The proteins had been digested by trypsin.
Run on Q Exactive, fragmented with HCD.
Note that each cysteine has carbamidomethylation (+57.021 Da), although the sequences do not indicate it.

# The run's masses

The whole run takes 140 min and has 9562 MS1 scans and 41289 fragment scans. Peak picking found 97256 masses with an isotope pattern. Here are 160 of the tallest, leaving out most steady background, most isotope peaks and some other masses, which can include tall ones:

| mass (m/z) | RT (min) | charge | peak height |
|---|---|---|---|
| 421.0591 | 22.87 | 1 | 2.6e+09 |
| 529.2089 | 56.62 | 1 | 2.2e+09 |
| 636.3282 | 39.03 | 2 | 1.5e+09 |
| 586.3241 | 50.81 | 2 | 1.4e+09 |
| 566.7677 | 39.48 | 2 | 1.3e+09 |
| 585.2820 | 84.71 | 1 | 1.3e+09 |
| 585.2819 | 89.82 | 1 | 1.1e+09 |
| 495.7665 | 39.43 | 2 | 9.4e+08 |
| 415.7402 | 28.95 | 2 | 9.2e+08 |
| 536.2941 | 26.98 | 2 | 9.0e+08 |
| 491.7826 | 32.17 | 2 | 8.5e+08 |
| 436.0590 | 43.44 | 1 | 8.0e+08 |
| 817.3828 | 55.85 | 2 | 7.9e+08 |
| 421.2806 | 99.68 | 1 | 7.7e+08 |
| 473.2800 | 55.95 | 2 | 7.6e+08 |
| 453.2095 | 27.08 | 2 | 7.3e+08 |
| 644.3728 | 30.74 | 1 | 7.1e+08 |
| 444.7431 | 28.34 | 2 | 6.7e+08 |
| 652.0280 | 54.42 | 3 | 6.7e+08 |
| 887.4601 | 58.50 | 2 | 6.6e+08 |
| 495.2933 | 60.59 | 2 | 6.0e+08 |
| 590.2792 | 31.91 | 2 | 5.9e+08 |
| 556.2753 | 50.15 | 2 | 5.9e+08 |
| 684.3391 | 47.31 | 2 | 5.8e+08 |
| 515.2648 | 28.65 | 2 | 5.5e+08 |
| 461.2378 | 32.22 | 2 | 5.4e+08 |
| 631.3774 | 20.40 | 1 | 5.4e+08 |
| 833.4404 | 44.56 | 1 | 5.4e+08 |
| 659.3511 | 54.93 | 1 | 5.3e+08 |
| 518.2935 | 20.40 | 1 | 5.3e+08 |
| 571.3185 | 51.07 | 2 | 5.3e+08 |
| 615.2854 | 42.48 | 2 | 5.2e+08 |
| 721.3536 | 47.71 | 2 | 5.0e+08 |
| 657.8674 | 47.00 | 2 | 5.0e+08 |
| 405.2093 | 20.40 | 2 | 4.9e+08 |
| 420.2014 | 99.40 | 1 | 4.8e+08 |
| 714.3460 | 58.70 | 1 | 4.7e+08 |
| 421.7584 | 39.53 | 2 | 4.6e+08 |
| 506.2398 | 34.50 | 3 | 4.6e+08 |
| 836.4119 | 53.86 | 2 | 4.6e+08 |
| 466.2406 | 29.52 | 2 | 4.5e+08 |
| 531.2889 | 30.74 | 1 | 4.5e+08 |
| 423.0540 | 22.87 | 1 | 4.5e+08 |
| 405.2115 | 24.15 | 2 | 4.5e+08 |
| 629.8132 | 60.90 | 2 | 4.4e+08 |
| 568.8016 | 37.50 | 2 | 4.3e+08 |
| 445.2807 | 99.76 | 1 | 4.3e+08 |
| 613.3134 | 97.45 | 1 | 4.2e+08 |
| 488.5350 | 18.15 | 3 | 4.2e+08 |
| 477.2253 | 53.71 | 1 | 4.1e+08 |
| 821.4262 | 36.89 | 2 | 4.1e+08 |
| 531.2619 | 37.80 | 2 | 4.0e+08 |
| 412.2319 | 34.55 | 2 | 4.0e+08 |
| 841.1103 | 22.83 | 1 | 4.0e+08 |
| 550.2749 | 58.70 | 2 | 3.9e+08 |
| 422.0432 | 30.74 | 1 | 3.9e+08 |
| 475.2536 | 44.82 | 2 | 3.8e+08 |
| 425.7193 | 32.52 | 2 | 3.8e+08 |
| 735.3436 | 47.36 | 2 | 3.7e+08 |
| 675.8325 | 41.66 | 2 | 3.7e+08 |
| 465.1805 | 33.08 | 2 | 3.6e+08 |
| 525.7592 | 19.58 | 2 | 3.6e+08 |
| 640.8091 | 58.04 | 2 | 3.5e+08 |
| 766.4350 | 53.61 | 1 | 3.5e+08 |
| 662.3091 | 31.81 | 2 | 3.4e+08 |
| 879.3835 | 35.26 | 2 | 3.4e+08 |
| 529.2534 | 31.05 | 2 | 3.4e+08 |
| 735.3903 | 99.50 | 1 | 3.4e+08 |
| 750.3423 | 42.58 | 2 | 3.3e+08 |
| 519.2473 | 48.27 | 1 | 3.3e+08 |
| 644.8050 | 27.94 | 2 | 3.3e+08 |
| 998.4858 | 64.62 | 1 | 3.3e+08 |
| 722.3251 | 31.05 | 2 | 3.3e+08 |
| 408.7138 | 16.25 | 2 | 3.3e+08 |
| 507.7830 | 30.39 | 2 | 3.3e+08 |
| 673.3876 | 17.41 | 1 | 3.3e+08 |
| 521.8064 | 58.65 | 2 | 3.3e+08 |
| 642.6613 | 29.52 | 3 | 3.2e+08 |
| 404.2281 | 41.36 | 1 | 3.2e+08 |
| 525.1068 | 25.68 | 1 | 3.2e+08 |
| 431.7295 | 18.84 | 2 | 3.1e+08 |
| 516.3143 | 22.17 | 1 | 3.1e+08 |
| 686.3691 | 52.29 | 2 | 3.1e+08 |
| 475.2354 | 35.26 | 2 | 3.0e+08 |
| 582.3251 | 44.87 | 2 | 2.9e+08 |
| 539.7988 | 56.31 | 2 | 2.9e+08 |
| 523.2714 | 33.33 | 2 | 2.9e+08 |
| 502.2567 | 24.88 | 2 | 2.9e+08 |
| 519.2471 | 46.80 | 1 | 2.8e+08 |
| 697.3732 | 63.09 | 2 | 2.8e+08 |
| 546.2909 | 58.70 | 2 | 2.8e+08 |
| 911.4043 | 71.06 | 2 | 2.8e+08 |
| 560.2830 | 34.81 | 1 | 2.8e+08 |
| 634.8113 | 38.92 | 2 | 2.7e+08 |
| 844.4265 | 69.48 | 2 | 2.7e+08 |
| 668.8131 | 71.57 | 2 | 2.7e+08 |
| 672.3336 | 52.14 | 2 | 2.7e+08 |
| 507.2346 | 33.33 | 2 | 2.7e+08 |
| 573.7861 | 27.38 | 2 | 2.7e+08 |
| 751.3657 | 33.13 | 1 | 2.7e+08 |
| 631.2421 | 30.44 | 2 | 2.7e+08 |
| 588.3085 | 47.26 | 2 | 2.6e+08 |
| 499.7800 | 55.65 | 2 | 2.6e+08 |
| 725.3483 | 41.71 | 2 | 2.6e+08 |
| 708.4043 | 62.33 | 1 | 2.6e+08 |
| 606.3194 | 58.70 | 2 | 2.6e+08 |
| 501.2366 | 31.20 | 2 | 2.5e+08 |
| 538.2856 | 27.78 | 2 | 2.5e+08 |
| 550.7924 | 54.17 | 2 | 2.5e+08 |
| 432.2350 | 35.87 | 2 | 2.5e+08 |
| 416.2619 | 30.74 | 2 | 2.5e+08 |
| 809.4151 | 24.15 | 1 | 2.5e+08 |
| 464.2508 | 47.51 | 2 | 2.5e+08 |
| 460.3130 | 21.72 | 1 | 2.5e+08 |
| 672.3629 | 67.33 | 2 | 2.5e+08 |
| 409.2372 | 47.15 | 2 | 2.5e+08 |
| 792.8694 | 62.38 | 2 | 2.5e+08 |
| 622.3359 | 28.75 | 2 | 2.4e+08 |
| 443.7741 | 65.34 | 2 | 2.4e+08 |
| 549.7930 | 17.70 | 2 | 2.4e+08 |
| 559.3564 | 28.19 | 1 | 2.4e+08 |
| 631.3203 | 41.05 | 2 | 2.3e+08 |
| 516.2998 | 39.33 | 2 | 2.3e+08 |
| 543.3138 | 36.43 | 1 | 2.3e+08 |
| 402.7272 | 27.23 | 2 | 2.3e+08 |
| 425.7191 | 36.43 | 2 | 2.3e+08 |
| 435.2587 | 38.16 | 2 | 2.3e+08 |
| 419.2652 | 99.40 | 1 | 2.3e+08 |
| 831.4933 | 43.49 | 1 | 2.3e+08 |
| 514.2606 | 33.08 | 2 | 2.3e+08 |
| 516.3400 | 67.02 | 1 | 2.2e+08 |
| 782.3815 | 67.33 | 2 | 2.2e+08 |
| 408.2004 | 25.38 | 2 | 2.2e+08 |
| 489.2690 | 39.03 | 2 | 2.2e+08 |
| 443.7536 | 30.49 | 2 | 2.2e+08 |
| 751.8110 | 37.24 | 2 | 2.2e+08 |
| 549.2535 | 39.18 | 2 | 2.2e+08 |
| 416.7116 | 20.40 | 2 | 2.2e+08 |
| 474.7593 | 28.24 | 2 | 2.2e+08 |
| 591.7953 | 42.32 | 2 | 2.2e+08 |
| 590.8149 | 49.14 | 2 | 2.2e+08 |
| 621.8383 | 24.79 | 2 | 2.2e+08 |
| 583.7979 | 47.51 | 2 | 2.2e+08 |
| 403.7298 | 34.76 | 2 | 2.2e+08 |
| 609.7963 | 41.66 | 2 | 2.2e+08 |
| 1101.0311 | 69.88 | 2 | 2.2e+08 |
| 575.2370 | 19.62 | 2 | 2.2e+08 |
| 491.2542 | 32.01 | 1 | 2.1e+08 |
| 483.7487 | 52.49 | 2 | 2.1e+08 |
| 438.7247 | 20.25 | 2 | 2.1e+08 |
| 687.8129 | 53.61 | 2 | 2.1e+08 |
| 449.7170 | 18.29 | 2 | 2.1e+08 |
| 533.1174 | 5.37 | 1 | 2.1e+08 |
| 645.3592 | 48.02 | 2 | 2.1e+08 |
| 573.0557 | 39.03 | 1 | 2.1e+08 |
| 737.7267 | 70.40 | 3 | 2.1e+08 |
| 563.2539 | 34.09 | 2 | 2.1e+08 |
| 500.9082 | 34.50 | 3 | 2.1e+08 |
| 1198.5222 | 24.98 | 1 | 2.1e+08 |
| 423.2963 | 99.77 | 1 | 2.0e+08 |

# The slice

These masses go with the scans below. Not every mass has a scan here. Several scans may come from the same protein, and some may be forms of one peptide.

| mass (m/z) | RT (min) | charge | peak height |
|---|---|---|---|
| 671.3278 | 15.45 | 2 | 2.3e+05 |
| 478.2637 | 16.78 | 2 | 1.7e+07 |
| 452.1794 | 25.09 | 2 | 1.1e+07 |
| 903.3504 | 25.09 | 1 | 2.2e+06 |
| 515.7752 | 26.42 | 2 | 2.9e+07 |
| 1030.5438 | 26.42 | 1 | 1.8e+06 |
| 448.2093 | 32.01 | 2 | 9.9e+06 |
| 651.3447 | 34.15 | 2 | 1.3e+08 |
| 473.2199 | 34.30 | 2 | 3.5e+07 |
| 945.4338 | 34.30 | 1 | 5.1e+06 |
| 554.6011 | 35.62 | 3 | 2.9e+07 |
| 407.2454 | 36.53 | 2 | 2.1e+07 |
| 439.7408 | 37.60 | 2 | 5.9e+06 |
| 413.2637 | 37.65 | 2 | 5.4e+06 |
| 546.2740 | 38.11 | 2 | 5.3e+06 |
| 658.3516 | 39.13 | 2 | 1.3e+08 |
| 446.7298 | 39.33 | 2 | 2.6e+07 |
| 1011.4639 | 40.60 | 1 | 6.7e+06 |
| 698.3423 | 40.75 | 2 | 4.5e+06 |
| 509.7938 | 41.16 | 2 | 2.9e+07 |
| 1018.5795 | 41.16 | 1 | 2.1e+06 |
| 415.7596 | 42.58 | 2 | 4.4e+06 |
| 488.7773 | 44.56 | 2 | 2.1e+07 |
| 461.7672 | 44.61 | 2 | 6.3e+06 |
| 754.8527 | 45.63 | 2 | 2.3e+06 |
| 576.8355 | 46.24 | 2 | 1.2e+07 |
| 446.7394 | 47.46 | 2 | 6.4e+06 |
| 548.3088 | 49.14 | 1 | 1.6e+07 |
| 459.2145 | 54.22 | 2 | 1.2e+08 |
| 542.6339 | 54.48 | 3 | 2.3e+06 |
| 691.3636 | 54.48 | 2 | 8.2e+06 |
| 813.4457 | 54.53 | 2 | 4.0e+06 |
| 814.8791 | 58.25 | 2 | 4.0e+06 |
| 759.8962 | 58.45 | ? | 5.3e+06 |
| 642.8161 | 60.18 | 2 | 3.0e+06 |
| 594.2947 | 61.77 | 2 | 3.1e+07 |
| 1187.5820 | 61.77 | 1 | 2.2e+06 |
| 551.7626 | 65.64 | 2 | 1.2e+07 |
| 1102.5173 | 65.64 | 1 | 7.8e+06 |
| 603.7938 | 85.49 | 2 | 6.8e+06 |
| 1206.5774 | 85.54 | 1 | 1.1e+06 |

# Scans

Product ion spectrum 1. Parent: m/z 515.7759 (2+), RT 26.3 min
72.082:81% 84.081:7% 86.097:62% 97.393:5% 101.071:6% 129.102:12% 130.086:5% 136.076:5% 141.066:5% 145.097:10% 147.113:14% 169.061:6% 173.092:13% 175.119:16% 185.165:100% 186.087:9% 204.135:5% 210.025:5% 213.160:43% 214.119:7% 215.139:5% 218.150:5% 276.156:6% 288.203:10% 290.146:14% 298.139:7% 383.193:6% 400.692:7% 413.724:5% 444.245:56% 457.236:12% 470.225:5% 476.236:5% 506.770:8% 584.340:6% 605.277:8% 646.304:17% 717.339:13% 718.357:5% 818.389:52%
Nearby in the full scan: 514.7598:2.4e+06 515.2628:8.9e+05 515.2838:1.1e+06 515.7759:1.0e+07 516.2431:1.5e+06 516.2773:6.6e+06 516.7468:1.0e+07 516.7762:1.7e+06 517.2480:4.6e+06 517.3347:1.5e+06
Peptide candidates: {"VLTASDPAEK": "almost certain, 99%"}
Interpreted peaks: [(72.082, "imm V"), (84.081, "imm K-NH3"), (86.097, "imm L/I"), (129.102, "y1-H2O"), (130.086, "y1-NH3"), (145.097, "int(TA-CO)"), (147.113, "y1"), (173.092, "int(TA)"), (185.165, "a2"), (213.160, "b2"), (215.139, "int(LT)"), (276.156, "y2"), (298.139, "int(PAE)"), (400.692, "y8-H2O++"), (444.245, "y4"), (457.236, "y9-H2O++"), (506.770, "p-H2O++"), (646.304, "y6"), (717.339, "y7"), (818.389, "y8")]

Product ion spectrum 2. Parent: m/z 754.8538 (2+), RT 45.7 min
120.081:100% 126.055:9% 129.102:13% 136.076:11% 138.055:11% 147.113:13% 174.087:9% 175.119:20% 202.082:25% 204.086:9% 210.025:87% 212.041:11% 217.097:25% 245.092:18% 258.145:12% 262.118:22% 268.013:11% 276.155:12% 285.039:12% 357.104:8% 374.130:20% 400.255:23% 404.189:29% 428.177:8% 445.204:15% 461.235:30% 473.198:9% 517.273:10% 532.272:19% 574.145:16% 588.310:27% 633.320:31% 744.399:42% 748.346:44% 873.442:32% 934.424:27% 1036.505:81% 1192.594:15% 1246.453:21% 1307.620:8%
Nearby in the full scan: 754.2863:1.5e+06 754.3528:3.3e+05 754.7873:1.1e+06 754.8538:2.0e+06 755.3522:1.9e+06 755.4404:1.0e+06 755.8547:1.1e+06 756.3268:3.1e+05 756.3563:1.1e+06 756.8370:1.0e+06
Peptide candidates: {"NSDGVYEGVAIGGDR": "almost certain, 99%"}
Interpreted peaks: [(136.076, "imm Y"), (174.087, "a2"), (175.119, "y1"), (202.082, "b2"), (357.104, "b4-NH3"), (374.130, "b4"), (404.189, "y4"), (445.204, "a5"), (473.198, "b5"), (517.273, "y5"), (588.310, "y6"), (744.399, "y8"), (873.442, "y9"), (1036.505, "y10"), (1192.594, "y12"), (1307.620, "y13")]

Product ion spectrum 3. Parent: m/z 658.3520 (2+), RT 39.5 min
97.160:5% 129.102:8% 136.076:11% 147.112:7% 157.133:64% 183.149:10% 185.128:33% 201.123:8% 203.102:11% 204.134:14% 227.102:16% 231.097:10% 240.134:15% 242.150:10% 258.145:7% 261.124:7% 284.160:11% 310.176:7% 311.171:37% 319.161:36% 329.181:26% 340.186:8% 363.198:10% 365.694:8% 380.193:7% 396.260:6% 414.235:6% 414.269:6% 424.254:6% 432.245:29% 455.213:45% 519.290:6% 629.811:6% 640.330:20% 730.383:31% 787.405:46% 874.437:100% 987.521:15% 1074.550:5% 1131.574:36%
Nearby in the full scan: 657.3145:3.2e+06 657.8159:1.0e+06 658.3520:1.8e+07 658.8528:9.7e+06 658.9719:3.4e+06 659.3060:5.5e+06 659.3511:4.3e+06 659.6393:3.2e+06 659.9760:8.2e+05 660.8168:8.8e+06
Peptide candidates: {"AIGSISGPNGVTSR": "almost certain, 99%"}
Interpreted peaks: [(157.133, "a2"), (185.128, "b2"), (201.123, "int(SI)"), (240.134, "int(IGS-H2O)"), (242.150, "b3"), (258.145, "int(IGS)"), (311.171, "b4-H2O"), (329.181, "b4"), (363.198, "y3"), (365.694, "y7++"), (424.254, "b5-H2O"), (519.290, "y5"), (730.383, "y7"), (787.405, "y8"), (874.437, "y9"), (987.521, "y10"), (1074.550, "y11"), (1131.574, "y12")]

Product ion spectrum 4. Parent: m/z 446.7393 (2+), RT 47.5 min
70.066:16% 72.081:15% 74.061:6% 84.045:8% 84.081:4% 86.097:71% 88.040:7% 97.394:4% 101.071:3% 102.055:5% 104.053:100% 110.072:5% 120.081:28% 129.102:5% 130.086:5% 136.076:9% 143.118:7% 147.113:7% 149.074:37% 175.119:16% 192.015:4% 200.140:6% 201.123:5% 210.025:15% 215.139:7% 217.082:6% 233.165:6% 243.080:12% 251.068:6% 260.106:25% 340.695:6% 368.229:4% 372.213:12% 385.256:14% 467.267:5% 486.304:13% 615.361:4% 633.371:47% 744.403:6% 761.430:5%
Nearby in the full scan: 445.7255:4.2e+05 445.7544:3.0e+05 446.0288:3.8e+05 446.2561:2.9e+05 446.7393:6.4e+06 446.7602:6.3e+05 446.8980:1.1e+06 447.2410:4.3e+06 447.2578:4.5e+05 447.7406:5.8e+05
Peptide candidates: {"MQFTPIR": "almost certain, 99%"}
Interpreted peaks: [(70.066, "imm P"), (74.061, "imm T"), (84.045, "imm Q-NH3"), (86.097, "imm L/I"), (101.071, "imm Q"), (104.053, "imm M"), (120.081, "imm F"), (175.119, "y1"), (243.080, "b2-NH3"), (260.106, "b2"), (368.229, "y3-NH3"), (372.213, "y6-H2O++"), (385.256, "y3"), (486.304, "y4"), (615.361, "y5-H2O"), (633.371, "y5"), (744.403, "y6-NH3"), (761.430, "y6")]

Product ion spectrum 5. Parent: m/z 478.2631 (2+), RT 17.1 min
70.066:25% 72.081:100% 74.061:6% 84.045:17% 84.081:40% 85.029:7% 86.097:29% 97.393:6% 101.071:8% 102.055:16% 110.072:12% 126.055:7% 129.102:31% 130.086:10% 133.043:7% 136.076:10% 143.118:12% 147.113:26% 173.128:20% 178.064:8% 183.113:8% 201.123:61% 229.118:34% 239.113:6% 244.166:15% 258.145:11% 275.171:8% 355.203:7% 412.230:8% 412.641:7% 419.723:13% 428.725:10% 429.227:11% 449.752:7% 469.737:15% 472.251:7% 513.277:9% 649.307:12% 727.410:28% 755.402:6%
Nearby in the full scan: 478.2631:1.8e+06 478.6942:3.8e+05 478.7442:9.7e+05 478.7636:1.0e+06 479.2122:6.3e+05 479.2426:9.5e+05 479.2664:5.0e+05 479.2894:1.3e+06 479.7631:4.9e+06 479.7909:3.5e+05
Peptide candidates: {"VETLTHQK": "almost certain, 99%"}
Interpreted peaks: [(72.081, "imm V"), (74.061, "imm T"), (84.045, "imm E-H2O"), (84.081, "imm K-NH3"), (86.097, "imm L/I"), (101.071, "imm Q"), (102.055, "imm E"), (110.072, "imm H"), (129.102, "y1-H2O"), (130.086, "y1-NH3"), (147.113, "y1"), (201.123, "a2"), (229.118, "b2"), (239.113, "int(TH)"), (258.145, "y2-NH3"), (275.171, "y2"), (355.203, "y6-H2O++"), (412.230, "y3"), (419.723, "y7-H2O++"), (428.725, "y7++"), (513.277, "y4"), (727.410, "y6")]

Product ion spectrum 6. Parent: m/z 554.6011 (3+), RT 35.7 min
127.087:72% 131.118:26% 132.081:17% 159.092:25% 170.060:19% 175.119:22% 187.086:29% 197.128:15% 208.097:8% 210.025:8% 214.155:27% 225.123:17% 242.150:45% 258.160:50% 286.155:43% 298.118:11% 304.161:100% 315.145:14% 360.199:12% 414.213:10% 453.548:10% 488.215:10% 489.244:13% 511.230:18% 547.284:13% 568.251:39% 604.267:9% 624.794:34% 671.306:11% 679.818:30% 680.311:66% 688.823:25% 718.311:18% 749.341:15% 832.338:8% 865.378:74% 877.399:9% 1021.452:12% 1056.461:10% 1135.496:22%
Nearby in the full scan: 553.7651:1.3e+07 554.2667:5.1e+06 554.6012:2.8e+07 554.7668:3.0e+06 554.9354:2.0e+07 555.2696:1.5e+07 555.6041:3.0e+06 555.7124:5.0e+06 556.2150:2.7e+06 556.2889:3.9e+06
Peptide candidates: not identified

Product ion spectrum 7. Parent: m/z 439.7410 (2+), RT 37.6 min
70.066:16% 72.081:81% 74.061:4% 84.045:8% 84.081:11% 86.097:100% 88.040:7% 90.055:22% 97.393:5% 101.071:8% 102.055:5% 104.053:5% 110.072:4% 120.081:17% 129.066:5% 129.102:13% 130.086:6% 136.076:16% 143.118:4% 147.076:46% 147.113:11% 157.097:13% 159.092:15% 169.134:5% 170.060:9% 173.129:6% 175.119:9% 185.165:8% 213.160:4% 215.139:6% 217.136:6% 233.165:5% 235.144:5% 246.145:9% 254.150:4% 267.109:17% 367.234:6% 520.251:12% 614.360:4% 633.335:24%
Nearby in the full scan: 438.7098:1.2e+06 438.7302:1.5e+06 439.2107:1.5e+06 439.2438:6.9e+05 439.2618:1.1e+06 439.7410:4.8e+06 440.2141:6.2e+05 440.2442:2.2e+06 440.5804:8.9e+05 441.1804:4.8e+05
Peptide candidates: no peptide assigned

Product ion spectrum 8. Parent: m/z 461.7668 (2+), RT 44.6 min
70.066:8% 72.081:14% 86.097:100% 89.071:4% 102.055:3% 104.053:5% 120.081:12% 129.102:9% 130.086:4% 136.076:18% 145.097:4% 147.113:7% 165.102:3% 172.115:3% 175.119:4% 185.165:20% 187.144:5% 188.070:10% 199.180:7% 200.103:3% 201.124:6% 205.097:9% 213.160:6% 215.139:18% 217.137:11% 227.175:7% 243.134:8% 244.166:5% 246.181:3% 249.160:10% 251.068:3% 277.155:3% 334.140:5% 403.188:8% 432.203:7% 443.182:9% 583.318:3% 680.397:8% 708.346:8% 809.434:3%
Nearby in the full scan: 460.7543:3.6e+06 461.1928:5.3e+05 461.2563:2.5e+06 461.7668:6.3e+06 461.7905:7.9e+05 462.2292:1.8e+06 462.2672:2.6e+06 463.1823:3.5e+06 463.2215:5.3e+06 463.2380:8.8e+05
Peptide candidates: {"LYELTGVK": "about even, 55%"}
Interpreted peaks: [(72.081, "imm V"), (86.097, "imm L/I"), (102.055, "imm E"), (129.102, "y1-H2O"), (130.086, "y1-NH3"), (136.076, "imm Y"), (147.113, "y1"), (187.144, "int(LT-CO)"), (215.139, "int(LT)"), (243.134, "int(EL)"), (246.181, "y2"), (249.160, "a2"), (277.155, "b2"), (809.434, "y7")]

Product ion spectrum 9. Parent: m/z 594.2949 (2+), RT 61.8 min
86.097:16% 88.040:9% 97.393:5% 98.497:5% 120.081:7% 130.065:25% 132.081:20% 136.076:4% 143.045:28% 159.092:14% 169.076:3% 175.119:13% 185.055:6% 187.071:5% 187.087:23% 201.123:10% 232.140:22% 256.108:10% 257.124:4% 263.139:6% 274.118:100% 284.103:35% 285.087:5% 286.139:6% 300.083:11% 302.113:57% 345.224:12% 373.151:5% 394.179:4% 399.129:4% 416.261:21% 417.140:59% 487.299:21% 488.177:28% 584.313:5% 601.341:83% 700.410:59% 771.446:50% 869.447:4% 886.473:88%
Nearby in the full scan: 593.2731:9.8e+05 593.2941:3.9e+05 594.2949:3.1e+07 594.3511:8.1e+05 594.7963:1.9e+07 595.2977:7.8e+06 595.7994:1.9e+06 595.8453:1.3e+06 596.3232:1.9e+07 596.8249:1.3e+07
Peptide candidates: {"DWDAVNAAIGR": "almost certain, 99%"}
Interpreted peaks: [(86.097, "imm L/I"), (88.040, "a1"), (159.092, "imm W"), (175.119, "y1"), (187.071, "int(DA)"), (232.140, "y2"), (257.124, "int(NAA)"), (274.118, "a2"), (284.103, "b2-H2O"), (286.139, "int(DAV)"), (302.113, "b2"), (345.224, "y3"), (373.151, "int(WDA)"), (399.129, "b3-H2O"), (416.261, "y4"), (417.140, "b3"), (487.299, "y5"), (488.177, "b4"), (584.313, "y6-NH3"), (601.341, "y6"), (700.410, "y7"), (771.446, "y8"), (869.447, "y9-NH3"), (886.473, "y9")]

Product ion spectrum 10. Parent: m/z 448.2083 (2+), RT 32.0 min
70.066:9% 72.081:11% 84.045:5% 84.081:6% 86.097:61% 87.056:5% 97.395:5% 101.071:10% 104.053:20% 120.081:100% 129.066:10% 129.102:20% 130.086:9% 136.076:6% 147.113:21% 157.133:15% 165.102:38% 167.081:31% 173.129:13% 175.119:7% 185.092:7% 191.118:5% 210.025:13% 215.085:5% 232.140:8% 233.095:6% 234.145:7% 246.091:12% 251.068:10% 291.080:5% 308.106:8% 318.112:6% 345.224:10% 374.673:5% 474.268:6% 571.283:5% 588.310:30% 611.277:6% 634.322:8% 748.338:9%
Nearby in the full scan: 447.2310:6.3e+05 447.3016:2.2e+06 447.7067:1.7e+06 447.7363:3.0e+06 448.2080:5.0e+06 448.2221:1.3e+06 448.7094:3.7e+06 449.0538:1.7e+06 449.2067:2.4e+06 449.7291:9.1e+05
Peptide candidates: {"FCNELGR": "almost certain, 99%"}
Interpreted peaks: [(84.045, "imm E-H2O"), (86.097, "imm L/I"), (87.056, "imm N"), (120.081, "imm F"), (175.119, "y1"), (232.140, "y2"), (308.106, "b2"), (345.224, "y3"), (374.673, "y6++"), (474.268, "y4"), (571.283, "y5-NH3"), (588.310, "y5"), (748.338, "y6")]

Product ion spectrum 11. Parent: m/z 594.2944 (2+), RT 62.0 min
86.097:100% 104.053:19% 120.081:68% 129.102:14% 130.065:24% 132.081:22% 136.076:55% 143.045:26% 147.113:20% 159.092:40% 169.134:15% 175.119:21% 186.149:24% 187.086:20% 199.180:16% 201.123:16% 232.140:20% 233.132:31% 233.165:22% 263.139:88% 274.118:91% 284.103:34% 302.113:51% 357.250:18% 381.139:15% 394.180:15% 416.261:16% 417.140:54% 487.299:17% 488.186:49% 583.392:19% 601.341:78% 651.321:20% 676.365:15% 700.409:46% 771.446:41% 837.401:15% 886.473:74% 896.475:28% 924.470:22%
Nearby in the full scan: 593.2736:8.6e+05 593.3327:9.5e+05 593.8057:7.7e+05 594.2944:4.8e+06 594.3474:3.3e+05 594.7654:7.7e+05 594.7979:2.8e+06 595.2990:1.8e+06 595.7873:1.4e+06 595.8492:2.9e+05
Same precursor as scan 9 and at about the same time. Recurring here: scan 9's y1, y2, y4, y5, y6, y7, y8 and y9.
Peptide candidates: {"DWDAVNAAIGR": "almost certain, 99%"}
Interpreted peaks: [(86.097, "imm L/I"), (159.092, "imm W"), (175.119, "y1"), (232.140, "y2"), (274.118, "a2"), (284.103, "b2-H2O"), (302.113, "b2"), (416.261, "y4"), (417.140, "b3"), (487.299, "y5"), (601.341, "y6"), (700.409, "y7"), (771.446, "y8"), (886.473, "y9")]

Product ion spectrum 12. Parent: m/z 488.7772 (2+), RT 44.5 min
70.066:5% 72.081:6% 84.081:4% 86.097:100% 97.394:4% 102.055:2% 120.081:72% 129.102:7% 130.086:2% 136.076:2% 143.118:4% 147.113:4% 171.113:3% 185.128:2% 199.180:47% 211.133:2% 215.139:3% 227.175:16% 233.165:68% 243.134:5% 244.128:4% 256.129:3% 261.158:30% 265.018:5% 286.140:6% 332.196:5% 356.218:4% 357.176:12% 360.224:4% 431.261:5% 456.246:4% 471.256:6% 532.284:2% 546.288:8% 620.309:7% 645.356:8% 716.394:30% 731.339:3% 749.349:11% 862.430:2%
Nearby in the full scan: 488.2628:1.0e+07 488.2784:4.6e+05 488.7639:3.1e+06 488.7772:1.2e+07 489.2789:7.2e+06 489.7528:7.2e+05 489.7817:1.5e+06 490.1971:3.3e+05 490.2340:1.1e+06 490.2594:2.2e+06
Peptide candidates: {"FLAVDAVNK": "almost certain, 99%"}
Interpreted peaks: [(72.081, "imm V"), (84.081, "imm K-NH3"), (86.097, "imm L/I"), (120.081, "imm F"), (129.102, "y1-H2O"), (130.086, "y1-NH3"), (143.118, "int(AV-CO)"), (147.113, "y1"), (171.113, "int(AV)"), (185.128, "int(LA)"), (233.165, "a2"), (244.128, "y2-NH3"), (261.158, "b2"), (286.140, "int(AVD)"), (332.196, "b3"), (357.176, "int(AVDA)"), (360.224, "y3"), (431.261, "b4"), (546.288, "b5"), (645.356, "y6"), (716.394, "b7")]

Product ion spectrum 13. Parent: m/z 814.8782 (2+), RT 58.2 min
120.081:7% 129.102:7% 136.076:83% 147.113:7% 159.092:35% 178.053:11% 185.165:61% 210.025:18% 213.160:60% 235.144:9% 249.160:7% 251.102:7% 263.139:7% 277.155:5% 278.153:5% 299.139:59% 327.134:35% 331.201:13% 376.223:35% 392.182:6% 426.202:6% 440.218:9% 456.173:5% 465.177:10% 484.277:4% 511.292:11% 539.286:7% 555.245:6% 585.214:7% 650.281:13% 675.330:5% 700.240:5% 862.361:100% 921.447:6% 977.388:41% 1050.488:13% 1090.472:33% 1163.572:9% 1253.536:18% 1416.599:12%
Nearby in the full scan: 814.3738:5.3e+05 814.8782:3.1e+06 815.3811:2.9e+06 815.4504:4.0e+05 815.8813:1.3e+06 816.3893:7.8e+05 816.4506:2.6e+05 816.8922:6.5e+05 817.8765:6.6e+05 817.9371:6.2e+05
Peptide candidates: {"LVYYIDPDNEEMK": "almost certain, 99%"}
Interpreted peaks: [(129.102, "y1-H2O"), (136.076, "imm Y"), (147.113, "y1"), (185.165, "a2"), (213.160, "b2"), (235.144, "int(VY-CO)"), (249.160, "int(YI-CO)"), (263.139, "int(VY)"), (277.155, "int(YI)"), (278.153, "y2"), (299.139, "int(YY-CO)"), (327.134, "int(YY)"), (376.223, "b3"), (392.182, "int(YID)"), (426.202, "int(VYY)"), (440.218, "int(YYI)"), (456.173, "int(PDNE)"), (511.292, "a4"), (539.286, "b4"), (555.245, "int(YYID)"), (585.214, "int(PDNEE)"), (650.281, "y5"), (862.361, "y7"), (977.388, "y8"), (1090.472, "y9"), (1253.536, "y10"), (1416.599, "y11")]

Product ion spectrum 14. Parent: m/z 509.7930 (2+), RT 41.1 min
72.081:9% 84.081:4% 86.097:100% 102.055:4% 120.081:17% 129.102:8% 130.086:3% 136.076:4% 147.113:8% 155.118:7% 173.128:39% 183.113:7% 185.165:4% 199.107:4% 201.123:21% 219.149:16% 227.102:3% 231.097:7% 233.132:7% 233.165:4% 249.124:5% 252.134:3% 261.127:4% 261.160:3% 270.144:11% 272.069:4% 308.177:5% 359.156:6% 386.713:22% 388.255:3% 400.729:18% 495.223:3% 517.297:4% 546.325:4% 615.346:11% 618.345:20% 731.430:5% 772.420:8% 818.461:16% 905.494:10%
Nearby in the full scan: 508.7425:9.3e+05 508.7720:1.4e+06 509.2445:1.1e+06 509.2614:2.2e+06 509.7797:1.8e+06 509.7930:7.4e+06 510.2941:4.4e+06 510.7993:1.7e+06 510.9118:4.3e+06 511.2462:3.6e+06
Peptide candidates: {"TVSIVDLSGK": "highly likely, 95%"}
Interpreted peaks: [(72.081, "imm V"), (84.081, "imm K-NH3"), (86.097, "imm L/I"), (129.102, "y1-H2O"), (130.086, "y1-NH3"), (147.113, "y1"), (173.128, "a2"), (183.113, "b2-H2O"), (201.123, "b2"), (270.144, "b3-H2O"), (400.729, "y8-H2O++"), (618.345, "y6"), (731.430, "y7"), (818.461, "y8")]

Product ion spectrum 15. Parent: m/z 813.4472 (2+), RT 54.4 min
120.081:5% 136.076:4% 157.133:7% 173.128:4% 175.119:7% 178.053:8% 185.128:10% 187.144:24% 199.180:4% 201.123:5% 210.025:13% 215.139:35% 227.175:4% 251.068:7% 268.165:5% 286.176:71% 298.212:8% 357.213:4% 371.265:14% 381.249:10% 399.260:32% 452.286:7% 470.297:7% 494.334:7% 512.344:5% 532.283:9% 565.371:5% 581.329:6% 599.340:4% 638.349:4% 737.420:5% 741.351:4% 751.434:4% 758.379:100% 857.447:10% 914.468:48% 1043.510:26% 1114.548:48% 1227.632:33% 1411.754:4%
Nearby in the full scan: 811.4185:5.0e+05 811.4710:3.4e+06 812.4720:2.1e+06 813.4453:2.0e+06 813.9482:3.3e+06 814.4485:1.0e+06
Peptide candidates: {"TIAIIAEGVPEQQTR": "almost certain, 99%"}
Interpreted peaks: [(157.133, "int(IA-CO)"), (175.119, "y1"), (185.128, "int(IA)"), (187.144, "a2"), (199.180, "int(II-CO)"), (215.139, "b2"), (227.175, "int(II)"), (268.165, "b3-H2O"), (286.176, "b3"), (298.212, "int(IAI)"), (371.265, "a4"), (381.249, "b4-H2O"), (399.260, "b4"), (494.334, "b5-H2O"), (512.344, "b5"), (532.283, "y4"), (565.371, "b6-H2O"), (741.351, "y6-NH3"), (751.434, "b8-H2O"), (758.379, "y6"), (857.447, "y7"), (914.468, "y8"), (1043.510, "y9"), (1114.548, "y10"), (1227.632, "y11"), (1411.754, "y13")]

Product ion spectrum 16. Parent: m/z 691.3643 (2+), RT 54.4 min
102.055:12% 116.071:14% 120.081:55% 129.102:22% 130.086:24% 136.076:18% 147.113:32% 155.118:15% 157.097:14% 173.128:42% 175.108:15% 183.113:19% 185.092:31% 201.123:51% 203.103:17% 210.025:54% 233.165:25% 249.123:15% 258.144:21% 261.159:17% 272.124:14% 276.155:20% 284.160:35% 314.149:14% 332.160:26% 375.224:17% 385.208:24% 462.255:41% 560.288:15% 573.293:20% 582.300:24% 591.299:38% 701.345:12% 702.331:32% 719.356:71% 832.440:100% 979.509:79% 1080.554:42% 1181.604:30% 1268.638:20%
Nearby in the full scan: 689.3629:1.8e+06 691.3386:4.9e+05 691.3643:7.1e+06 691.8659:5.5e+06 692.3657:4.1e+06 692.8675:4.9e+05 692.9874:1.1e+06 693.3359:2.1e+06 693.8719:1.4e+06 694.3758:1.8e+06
Peptide candidates: {"LSTTFIQESVEK": "almost certain, 99%"}
Interpreted peaks: [(102.055, "imm E"), (120.081, "imm F"), (129.102, "y1-H2O"), (130.086, "y1-NH3"), (147.113, "y1"), (173.128, "a2"), (175.108, "int(TT-CO)"), (183.113, "b2-H2O"), (185.092, "int(TT-H2O)"), (201.123, "b2"), (203.103, "int(TT)"), (233.165, "int(FI-CO)"), (249.123, "int(TF)"), (258.144, "y2-H2O"), (261.159, "int(FI)"), (276.155, "y2"), (284.160, "b3-H2O"), (375.224, "y3"), (385.208, "b4-H2O"), (462.255, "y4"), (573.293, "y5-H2O"), (582.300, "y10-H2O++"), (591.299, "y5"), (701.345, "y6-H2O"), (702.331, "y6-NH3"), (719.356, "y6"), (832.440, "y7"), (979.509, "y8"), (1080.554, "y9"), (1181.604, "y10"), (1268.638, "y11")]

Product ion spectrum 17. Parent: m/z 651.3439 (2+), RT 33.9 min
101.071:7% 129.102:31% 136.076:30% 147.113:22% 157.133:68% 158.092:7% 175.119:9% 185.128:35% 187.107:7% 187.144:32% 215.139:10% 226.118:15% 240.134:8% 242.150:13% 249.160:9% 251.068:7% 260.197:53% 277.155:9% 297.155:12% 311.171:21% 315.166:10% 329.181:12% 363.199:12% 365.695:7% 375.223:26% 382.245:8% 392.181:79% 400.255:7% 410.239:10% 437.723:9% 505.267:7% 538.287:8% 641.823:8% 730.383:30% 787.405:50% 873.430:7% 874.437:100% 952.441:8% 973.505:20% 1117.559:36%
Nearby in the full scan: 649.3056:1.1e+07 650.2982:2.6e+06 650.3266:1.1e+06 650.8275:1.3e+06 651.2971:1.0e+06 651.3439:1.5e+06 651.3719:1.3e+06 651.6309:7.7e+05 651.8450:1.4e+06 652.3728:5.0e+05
Peptide candidates: {"AIGSVSGPNGVTSR": "more likely than not, 75%"}
Interpreted peaks: [(157.133, "a2"), (158.092, "y1-NH3"), (175.119, "y1"), (185.128, "b2"), (187.107, "int(SV)"), (242.150, "b3"), (311.171, "b4-H2O"), (329.181, "b4"), (363.199, "y3"), (365.695, "y7++"), (410.239, "b5-H2O"), (437.723, "y9++"), (730.383, "y7"), (787.405, "y8"), (874.437, "y9"), (973.505, "y10"), (1117.559, "y12")]

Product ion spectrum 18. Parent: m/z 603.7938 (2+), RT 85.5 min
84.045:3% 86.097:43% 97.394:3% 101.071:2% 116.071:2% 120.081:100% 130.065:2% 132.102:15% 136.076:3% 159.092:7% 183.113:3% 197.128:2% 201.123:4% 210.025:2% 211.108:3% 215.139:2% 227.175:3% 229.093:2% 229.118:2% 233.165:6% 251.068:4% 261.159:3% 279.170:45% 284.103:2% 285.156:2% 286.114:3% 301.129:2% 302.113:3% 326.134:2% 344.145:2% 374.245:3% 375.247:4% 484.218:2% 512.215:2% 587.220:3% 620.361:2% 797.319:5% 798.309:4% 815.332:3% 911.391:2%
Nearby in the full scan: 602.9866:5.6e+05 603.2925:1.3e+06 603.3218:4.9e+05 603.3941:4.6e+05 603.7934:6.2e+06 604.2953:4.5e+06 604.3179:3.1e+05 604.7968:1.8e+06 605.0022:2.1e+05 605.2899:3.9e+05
Peptide candidates: {"EVDWNNGIFL": "almost certain, 99%"}
Interpreted peaks: [(84.045, "imm E-H2O"), (86.097, "imm L/I"), (120.081, "imm F"), (132.102, "y1"), (159.092, "imm W"), (201.123, "a2"), (211.108, "b2-H2O"), (229.093, "int(NN)"), (229.118, "b2"), (261.159, "y2-H2O"), (279.170, "y2"), (285.156, "int(NGI)"), (286.114, "int(NNG)"), (301.129, "int(WN)"), (302.113, "int(DW)"), (326.134, "b3-H2O"), (344.145, "b3"), (374.245, "y3-H2O"), (512.215, "b4-H2O"), (797.319, "b7-H2O"), (798.309, "b7-NH3"), (815.332, "b7"), (911.391, "b8-NH3")]

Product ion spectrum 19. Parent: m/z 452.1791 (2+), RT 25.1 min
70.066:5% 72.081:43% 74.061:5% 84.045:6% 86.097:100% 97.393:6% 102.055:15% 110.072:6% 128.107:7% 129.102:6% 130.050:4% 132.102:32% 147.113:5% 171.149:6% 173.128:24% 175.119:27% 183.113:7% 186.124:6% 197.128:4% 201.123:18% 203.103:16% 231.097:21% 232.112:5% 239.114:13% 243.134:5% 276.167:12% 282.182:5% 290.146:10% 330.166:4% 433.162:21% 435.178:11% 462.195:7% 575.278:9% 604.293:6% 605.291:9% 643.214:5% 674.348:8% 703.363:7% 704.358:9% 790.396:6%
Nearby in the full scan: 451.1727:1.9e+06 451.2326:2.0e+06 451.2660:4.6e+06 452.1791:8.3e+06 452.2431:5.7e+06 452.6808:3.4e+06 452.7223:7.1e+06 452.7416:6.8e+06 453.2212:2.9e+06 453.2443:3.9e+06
Peptide candidates: {"THCEDEL": "highly likely, 90%"}
Interpreted peaks: [(74.061, "a1"), (84.045, "imm E-H2O"), (86.097, "imm L/I"), (102.055, "imm E"), (110.072, "imm H"), (132.102, "y1"), (239.114, "b2"), (243.134, "y2-H2O"), (643.214, "b5")]

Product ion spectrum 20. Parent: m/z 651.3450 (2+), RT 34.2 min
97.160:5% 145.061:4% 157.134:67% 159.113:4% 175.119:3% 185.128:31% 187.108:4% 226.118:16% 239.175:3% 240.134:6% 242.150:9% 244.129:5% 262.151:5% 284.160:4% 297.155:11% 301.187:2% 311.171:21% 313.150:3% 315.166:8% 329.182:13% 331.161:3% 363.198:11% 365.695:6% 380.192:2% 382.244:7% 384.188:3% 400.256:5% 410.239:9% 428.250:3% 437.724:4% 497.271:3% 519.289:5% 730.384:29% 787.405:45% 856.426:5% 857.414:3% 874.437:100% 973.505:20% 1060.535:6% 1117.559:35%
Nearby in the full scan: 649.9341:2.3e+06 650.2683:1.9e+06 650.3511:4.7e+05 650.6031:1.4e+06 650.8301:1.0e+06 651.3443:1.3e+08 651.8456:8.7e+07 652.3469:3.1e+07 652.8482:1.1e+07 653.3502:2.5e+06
Peptide candidates: {"AIGSVSGPNGVTSR": "more likely than not, 75%"}
Interpreted peaks: [(145.061, "int(GS)"), (157.134, "a2"), (159.113, "int(SV-CO)"), (175.119, "y1"), (185.128, "b2"), (187.108, "int(SV)"), (226.118, "int(GSV-H2O)"), (242.150, "b3"), (244.129, "int(GSV)"), (262.151, "y2"), (301.187, "a4"), (311.171, "b4-H2O"), (329.182, "b4"), (331.161, "int(GSVS)"), (363.198, "y3"), (365.695, "y7++"), (400.256, "a5"), (410.239, "b5-H2O"), (428.250, "b5"), (437.724, "y9++"), (497.271, "b6-H2O"), (519.289, "y5"), (730.384, "y7"), (787.405, "y8"), (856.426, "y9-H2O"), (857.414, "y9-NH3"), (874.437, "y9"), (973.505, "y10"), (1060.535, "y11"), (1117.559, "y12")]

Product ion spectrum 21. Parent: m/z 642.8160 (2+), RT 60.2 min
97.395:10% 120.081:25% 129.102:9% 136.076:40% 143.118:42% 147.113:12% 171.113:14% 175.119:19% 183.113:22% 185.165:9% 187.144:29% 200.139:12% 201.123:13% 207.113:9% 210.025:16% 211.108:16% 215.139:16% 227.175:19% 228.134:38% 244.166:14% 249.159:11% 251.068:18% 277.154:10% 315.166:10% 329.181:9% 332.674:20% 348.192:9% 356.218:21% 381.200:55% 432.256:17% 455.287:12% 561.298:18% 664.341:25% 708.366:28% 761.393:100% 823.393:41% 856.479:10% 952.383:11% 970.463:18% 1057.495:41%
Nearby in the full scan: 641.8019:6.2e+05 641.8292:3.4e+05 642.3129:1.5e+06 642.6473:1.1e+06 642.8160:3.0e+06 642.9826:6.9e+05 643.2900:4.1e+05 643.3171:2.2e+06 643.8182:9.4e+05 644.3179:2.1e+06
Peptide candidates: {"LNSFDFESVAR": "almost certain, 99%"}
Interpreted peaks: [(120.081, "imm F"), (175.119, "y1"), (200.139, "a2"), (211.108, "b2-NH3"), (228.134, "b2"), (315.166, "b3"), (432.256, "y4"), (561.298, "y5"), (708.366, "y6"), (823.393, "y7"), (970.463, "y8"), (1057.495, "y9")]

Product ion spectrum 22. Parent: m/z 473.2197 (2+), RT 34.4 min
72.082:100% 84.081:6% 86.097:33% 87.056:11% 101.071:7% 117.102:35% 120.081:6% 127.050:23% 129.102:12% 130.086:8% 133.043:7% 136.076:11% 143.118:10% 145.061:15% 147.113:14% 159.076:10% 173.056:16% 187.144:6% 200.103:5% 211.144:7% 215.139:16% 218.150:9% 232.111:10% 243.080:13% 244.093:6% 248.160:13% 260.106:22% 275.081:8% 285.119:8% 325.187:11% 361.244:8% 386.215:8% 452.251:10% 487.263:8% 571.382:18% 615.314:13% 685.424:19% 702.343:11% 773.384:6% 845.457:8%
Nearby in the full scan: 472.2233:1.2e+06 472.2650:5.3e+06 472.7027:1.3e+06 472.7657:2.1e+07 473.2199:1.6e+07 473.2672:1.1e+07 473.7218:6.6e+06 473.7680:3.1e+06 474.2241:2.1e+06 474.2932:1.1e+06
Peptide candidates: {"GDASYSFAK": "almost certain, 99%"}
Interpreted peaks: [(84.081, "imm K-NH3"), (120.081, "imm F"), (129.102, "y1-H2O"), (130.086, "y1-NH3"), (136.076, "imm Y"), (145.061, "a2"), (147.113, "y1"), (173.056, "b2"), (218.150, "y2"), (244.093, "b3"), (452.251, "y4"), (615.314, "y5"), (702.343, "y6"), (773.384, "y7")]

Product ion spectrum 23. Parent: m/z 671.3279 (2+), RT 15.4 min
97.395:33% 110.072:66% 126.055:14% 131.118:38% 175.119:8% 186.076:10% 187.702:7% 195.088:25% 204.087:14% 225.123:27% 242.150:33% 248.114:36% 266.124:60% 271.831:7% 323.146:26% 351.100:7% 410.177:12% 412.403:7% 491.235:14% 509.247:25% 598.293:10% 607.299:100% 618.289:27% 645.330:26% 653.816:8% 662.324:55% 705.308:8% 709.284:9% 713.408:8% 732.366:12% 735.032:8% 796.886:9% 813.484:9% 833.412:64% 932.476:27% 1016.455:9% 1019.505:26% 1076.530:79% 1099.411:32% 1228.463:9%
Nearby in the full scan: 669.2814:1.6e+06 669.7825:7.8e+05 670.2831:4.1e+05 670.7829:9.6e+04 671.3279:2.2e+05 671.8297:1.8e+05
Peptide candidates: {"AGHGSVTSP[Oxidation]QTQR": "more likely than not, 70%"}
Interpreted peaks: [(110.072, "imm H"), (175.119, "y1"), (195.088, "int(GH)"), (248.114, "b3-H2O"), (266.124, "b3"), (323.146, "b4"), (410.177, "b5"), (491.235, "b6-H2O"), (509.247, "b6"), (598.293, "y11-H2O++"), (607.299, "y11++"), (645.330, "y5"), (662.324, "p-H2O++"), (732.366, "y6"), (833.412, "y7"), (932.476, "y8"), (1019.505, "y9"), (1076.530, "y10")]

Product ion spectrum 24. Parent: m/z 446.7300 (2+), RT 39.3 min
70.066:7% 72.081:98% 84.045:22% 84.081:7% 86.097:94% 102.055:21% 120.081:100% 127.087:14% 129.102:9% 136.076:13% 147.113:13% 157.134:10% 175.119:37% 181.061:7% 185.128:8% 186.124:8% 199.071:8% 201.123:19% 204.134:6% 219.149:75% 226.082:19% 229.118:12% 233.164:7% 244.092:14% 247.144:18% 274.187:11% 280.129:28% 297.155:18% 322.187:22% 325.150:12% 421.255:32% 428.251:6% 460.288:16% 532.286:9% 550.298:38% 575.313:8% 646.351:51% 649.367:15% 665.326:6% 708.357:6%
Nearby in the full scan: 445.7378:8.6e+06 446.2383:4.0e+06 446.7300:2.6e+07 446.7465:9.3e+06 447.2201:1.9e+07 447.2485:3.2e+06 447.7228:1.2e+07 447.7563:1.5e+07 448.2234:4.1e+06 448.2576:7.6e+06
Peptide candidates: {"QDVEVFR": "almost certain, 99%"}
Interpreted peaks: [(72.081, "imm V"), (84.045, "imm E-H2O"), (102.055, "imm E"), (120.081, "imm F"), (175.119, "y1"), (201.123, "int(VE-CO)"), (219.149, "int(VF-CO)"), (226.082, "b2-H2O"), (229.118, "int(VE)"), (244.092, "b2"), (247.144, "int(VF)"), (322.187, "y2"), (325.150, "b3-H2O"), (421.255, "y3"), (532.286, "y4-H2O"), (550.298, "y4"), (649.367, "y5")]

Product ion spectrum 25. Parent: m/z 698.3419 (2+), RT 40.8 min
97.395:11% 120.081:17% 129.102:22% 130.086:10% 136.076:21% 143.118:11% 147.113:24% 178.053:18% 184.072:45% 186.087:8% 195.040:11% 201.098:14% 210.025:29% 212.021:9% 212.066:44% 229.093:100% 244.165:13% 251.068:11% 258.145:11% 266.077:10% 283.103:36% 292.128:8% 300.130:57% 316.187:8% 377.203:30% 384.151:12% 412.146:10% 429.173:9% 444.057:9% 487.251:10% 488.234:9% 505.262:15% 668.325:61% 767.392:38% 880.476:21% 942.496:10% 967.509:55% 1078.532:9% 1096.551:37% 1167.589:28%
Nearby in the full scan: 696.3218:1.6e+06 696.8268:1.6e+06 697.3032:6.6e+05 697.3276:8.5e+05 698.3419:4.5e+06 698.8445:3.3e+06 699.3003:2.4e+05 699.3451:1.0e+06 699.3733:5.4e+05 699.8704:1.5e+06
Peptide candidates: {"NNAESLVYQTEK": "almost certain, 99%"}
Interpreted peaks: [(129.102, "y1-H2O"), (130.086, "y1-NH3"), (136.076, "imm Y"), (147.113, "y1"), (186.087, "int(NA)"), (201.098, "a2"), (212.066, "b2-NH3"), (229.093, "b2"), (258.145, "y2-H2O"), (283.103, "b3-NH3"), (292.128, "int(YQ)"), (300.130, "b3"), (377.203, "y3"), (412.146, "b4-NH3"), (429.173, "b4"), (487.251, "y4-H2O"), (488.234, "y4-NH3"), (505.262, "y4"), (668.325, "y5"), (767.392, "y6"), (880.476, "y7"), (967.509, "y8"), (1078.532, "y9-H2O"), (1096.551, "y9"), (1167.589, "y10")]

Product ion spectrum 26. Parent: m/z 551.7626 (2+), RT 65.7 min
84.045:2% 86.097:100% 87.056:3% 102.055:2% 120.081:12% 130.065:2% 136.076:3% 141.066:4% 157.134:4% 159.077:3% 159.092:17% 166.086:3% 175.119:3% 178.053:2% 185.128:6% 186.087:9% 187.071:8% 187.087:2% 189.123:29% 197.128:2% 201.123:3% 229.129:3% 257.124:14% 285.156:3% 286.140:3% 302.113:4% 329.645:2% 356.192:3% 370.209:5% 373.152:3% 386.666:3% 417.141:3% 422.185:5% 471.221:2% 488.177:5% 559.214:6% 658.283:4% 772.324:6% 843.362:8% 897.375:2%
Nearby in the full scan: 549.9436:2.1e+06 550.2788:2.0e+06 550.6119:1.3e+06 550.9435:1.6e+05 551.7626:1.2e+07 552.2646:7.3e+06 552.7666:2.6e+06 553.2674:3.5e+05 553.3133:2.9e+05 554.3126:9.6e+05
Peptide candidates: {"ADWDAVNAAIG": "almost certain, 99%"}
Interpreted peaks: [(86.097, "imm L/I"), (87.056, "imm N"), (157.134, "int(AI-CO)"), (159.077, "a2"), (159.092, "imm W"), (185.128, "int(AI)"), (186.087, "int(NA)"), (187.071, "b2"), (189.123, "y2"), (257.124, "int(NAA)"), (285.156, "int(AVN)"), (286.140, "int(DAV)"), (302.113, "int(DW)"), (356.192, "int(AVNA)"), (370.209, "int(NAAI)"), (373.152, "b3"), (417.141, "int(DWD)"), (488.177, "b4"), (559.214, "b5"), (658.283, "b6"), (772.324, "b7"), (843.362, "b8"), (897.375, "b9-NH3")]

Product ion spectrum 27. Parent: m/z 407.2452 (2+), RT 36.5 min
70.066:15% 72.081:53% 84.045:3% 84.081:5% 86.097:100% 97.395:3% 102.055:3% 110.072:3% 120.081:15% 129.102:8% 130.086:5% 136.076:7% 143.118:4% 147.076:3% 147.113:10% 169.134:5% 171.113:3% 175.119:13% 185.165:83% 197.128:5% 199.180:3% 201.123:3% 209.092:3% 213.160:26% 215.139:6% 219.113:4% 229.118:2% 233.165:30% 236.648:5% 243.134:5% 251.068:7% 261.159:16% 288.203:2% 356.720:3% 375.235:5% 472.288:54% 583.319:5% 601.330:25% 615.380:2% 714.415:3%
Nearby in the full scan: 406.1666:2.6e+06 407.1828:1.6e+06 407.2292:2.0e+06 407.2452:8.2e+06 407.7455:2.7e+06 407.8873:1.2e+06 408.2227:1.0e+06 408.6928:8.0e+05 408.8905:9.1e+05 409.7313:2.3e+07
Peptide candidates: {"VIEPSLR": "almost certain, 98%"}
From: Ubiquitin-ribosomal protein eL40 fusion protein (PLOB_00012380, A0ABN8NFA6)
Interpreted peaks: [(70.066, "imm P"), (72.081, "imm V"), (84.045, "imm E-H2O"), (86.097, "imm L/I"), (102.055, "imm E"), (175.119, "y1"), (185.165, "a2"), (201.123, "int(SL)"), (213.160, "b2"), (215.139, "int(IE-CO)"), (236.648, "y4++"), (243.134, "int(IE)"), (288.203, "y2"), (375.235, "y3"), (472.288, "y4"), (583.319, "y5-H2O"), (601.330, "y5"), (714.415, "y6")]

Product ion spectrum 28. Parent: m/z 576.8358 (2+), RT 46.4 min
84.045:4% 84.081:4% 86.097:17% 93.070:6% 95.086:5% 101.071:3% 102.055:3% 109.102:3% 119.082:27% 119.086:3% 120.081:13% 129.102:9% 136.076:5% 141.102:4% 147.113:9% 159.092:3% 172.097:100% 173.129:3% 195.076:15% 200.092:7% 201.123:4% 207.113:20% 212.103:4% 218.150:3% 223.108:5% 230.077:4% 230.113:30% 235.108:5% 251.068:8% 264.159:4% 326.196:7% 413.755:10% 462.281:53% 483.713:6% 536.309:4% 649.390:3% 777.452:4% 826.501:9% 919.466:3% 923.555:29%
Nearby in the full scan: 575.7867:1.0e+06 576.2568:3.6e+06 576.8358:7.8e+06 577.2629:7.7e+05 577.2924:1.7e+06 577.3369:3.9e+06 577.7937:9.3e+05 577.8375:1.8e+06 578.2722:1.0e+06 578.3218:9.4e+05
Peptide candidates: {"TQPPLVELQK": "highly likely, 90%"}
Interpreted peaks: [(84.045, "imm E-H2O"), (84.081, "imm K-NH3"), (86.097, "imm L/I"), (101.071, "imm Q"), (102.055, "imm E"), (129.102, "y1-H2O"), (147.113, "y1"), (212.103, "b2-H2O"), (230.113, "b2"), (413.755, "y7++"), (462.281, "y8++"), (536.309, "int(PPLVE)"), (649.390, "int(PPLVEL)"), (826.501, "y7"), (923.555, "y8")]

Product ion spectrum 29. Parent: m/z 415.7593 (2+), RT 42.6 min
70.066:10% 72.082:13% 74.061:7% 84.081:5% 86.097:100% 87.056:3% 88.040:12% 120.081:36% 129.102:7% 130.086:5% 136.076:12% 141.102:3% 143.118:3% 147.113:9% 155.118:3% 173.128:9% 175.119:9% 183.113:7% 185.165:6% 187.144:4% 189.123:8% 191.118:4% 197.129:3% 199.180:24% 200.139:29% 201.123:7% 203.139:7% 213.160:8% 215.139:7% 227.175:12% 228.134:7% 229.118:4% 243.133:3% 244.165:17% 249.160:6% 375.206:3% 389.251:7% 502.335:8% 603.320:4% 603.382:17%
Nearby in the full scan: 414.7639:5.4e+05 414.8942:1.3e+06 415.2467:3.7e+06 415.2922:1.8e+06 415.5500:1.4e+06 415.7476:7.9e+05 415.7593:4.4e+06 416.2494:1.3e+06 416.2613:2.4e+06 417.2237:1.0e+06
Peptide candidates: {"NLTIITR": "about even, 60%"}
Interpreted peaks: [(74.061, "imm T"), (86.097, "imm L/I"), (87.056, "a1"), (175.119, "y1"), (187.144, "int(LT-CO)"), (197.129, "int(LT-H2O)"), (199.180, "int(II-CO)"), (200.139, "a2"), (215.139, "int(LT)"), (227.175, "int(II)"), (228.134, "b2"), (389.251, "y3"), (502.335, "y4"), (603.382, "y5")]

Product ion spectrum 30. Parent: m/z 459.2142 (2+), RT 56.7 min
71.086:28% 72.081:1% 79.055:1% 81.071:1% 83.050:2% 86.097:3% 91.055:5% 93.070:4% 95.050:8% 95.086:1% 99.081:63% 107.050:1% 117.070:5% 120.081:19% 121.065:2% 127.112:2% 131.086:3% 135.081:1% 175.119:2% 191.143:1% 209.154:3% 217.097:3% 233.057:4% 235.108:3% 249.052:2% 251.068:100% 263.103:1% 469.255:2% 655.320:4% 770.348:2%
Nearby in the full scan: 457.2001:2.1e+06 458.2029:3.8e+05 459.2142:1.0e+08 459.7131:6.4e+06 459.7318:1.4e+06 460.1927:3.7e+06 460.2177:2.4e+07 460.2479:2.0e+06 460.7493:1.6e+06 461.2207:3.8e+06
Peptide candidates: no reliable match

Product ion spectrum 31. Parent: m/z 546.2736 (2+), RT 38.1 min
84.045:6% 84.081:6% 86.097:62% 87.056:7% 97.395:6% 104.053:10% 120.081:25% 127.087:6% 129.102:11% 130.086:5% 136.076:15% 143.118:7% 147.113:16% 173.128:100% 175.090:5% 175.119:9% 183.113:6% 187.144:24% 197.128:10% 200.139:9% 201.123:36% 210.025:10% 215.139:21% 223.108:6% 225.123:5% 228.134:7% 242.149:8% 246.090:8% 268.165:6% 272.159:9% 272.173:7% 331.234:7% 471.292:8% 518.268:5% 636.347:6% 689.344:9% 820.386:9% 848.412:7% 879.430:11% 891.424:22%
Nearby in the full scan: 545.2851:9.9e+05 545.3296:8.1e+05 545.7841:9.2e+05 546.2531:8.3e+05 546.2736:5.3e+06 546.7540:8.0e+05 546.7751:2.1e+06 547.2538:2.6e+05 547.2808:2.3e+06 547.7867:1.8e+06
Peptide candidates: {"SIAMNDEAIK": "almost certain, 99%"}
Interpreted peaks: [(84.045, "imm E-H2O"), (84.081, "imm K-NH3"), (86.097, "imm L/I"), (87.056, "imm N"), (104.053, "imm M"), (129.102, "y1-H2O"), (130.086, "y1-NH3"), (147.113, "y1"), (173.128, "a2"), (183.113, "b2-H2O"), (201.123, "b2"), (246.090, "int(MN)"), (272.159, "b3"), (331.234, "y3"), (689.344, "y6"), (820.386, "y7"), (891.424, "y8")]

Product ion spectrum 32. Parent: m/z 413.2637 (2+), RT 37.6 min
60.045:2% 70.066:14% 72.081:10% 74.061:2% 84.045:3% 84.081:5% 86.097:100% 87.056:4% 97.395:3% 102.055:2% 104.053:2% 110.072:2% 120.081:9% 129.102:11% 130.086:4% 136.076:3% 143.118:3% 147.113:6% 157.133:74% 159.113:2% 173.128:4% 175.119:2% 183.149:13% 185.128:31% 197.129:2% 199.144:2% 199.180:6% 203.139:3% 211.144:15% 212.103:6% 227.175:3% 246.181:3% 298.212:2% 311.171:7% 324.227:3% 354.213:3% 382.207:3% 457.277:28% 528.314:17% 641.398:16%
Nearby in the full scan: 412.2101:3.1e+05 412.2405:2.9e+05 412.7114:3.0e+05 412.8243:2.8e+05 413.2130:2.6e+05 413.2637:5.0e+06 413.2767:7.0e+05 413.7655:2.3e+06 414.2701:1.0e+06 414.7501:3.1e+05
Peptide candidates: {"ALIAPNVK": "almost certain, 99%"}
Interpreted peaks: [(70.066, "imm P"), (72.081, "imm V"), (84.081, "imm K-NH3"), (86.097, "imm L/I"), (87.056, "imm N"), (129.102, "y1-H2O"), (130.086, "y1-NH3"), (147.113, "y1"), (157.133, "a2"), (185.128, "b2"), (199.180, "int(LI-CO)"), (212.103, "int(PN)"), (227.175, "int(LI)"), (246.181, "y2"), (298.212, "b3"), (311.171, "int(PNV)"), (382.207, "int(APNV)"), (457.277, "y4"), (528.314, "y5"), (641.398, "y6")]

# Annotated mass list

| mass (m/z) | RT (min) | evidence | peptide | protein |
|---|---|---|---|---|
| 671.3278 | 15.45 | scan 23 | AGHGSVTSP[Oxidation]QTQR (uncertain) | - |
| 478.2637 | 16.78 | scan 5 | VETLTHQK | - |
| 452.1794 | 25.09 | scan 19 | THCEDEL | - |
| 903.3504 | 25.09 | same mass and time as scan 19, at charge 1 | THCEDEL | - |
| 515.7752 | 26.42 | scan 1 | VLTASDPAEK | - |
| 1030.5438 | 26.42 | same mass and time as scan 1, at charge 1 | VLTASDPAEK | - |
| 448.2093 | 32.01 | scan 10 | FCNELGR | - |
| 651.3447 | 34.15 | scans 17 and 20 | AIGSVSGPNGVTSR (uncertain) | - |
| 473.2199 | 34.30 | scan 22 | GDASYSFAK | - |
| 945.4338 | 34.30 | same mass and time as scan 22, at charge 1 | GDASYSFAK | - |
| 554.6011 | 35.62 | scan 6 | unknown | - |
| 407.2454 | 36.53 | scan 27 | VIEPSLR | Ubiquitin-ribosomal protein eL40 fusion protein (A0ABN8NFA6) |
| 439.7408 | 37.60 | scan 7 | unknown | - |
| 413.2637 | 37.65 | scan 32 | ALIAPNVK | - |
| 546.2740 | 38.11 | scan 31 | SIAMNDEAIK | - |
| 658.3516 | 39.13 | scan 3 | AIGSISGPNGVTSR | - |
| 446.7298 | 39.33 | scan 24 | QDVEVFR | - |
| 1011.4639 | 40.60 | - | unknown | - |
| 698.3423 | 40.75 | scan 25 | NNAESLVYQTEK | - |
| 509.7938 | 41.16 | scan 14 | TVSIVDLSGK | - |
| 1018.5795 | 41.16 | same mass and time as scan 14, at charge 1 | TVSIVDLSGK | - |
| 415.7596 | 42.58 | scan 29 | NLTIITR (uncertain) | - |
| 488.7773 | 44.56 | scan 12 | FLAVDAVNK | - |
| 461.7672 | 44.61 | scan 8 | LYELTGVK (uncertain) | - |
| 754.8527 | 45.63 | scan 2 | NSDGVYEGVAIGGDR | - |
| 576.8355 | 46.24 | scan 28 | TQPPLVELQK | - |
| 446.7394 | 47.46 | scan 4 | MQFTPIR | - |
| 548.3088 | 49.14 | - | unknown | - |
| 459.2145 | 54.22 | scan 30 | unknown | - |
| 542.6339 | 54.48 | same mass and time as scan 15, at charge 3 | TIAIIAEGVPEQQTR | - |
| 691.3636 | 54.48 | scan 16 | LSTTFIQESVEK | - |
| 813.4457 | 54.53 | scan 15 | TIAIIAEGVPEQQTR | - |
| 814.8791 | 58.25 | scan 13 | LVYYIDPDNEEMK | - |
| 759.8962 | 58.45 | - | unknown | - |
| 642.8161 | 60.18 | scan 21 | LNSFDFESVAR | - |
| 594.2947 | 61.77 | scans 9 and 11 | DWDAVNAAIGR | - |
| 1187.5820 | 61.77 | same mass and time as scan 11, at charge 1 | DWDAVNAAIGR | - |
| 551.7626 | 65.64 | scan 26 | ADWDAVNAAIG | - |
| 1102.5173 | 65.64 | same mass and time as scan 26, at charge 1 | ADWDAVNAAIG | - |
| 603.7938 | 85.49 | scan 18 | EVDWNNGIFL | - |
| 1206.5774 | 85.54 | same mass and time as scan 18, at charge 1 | EVDWNNGIFL | - |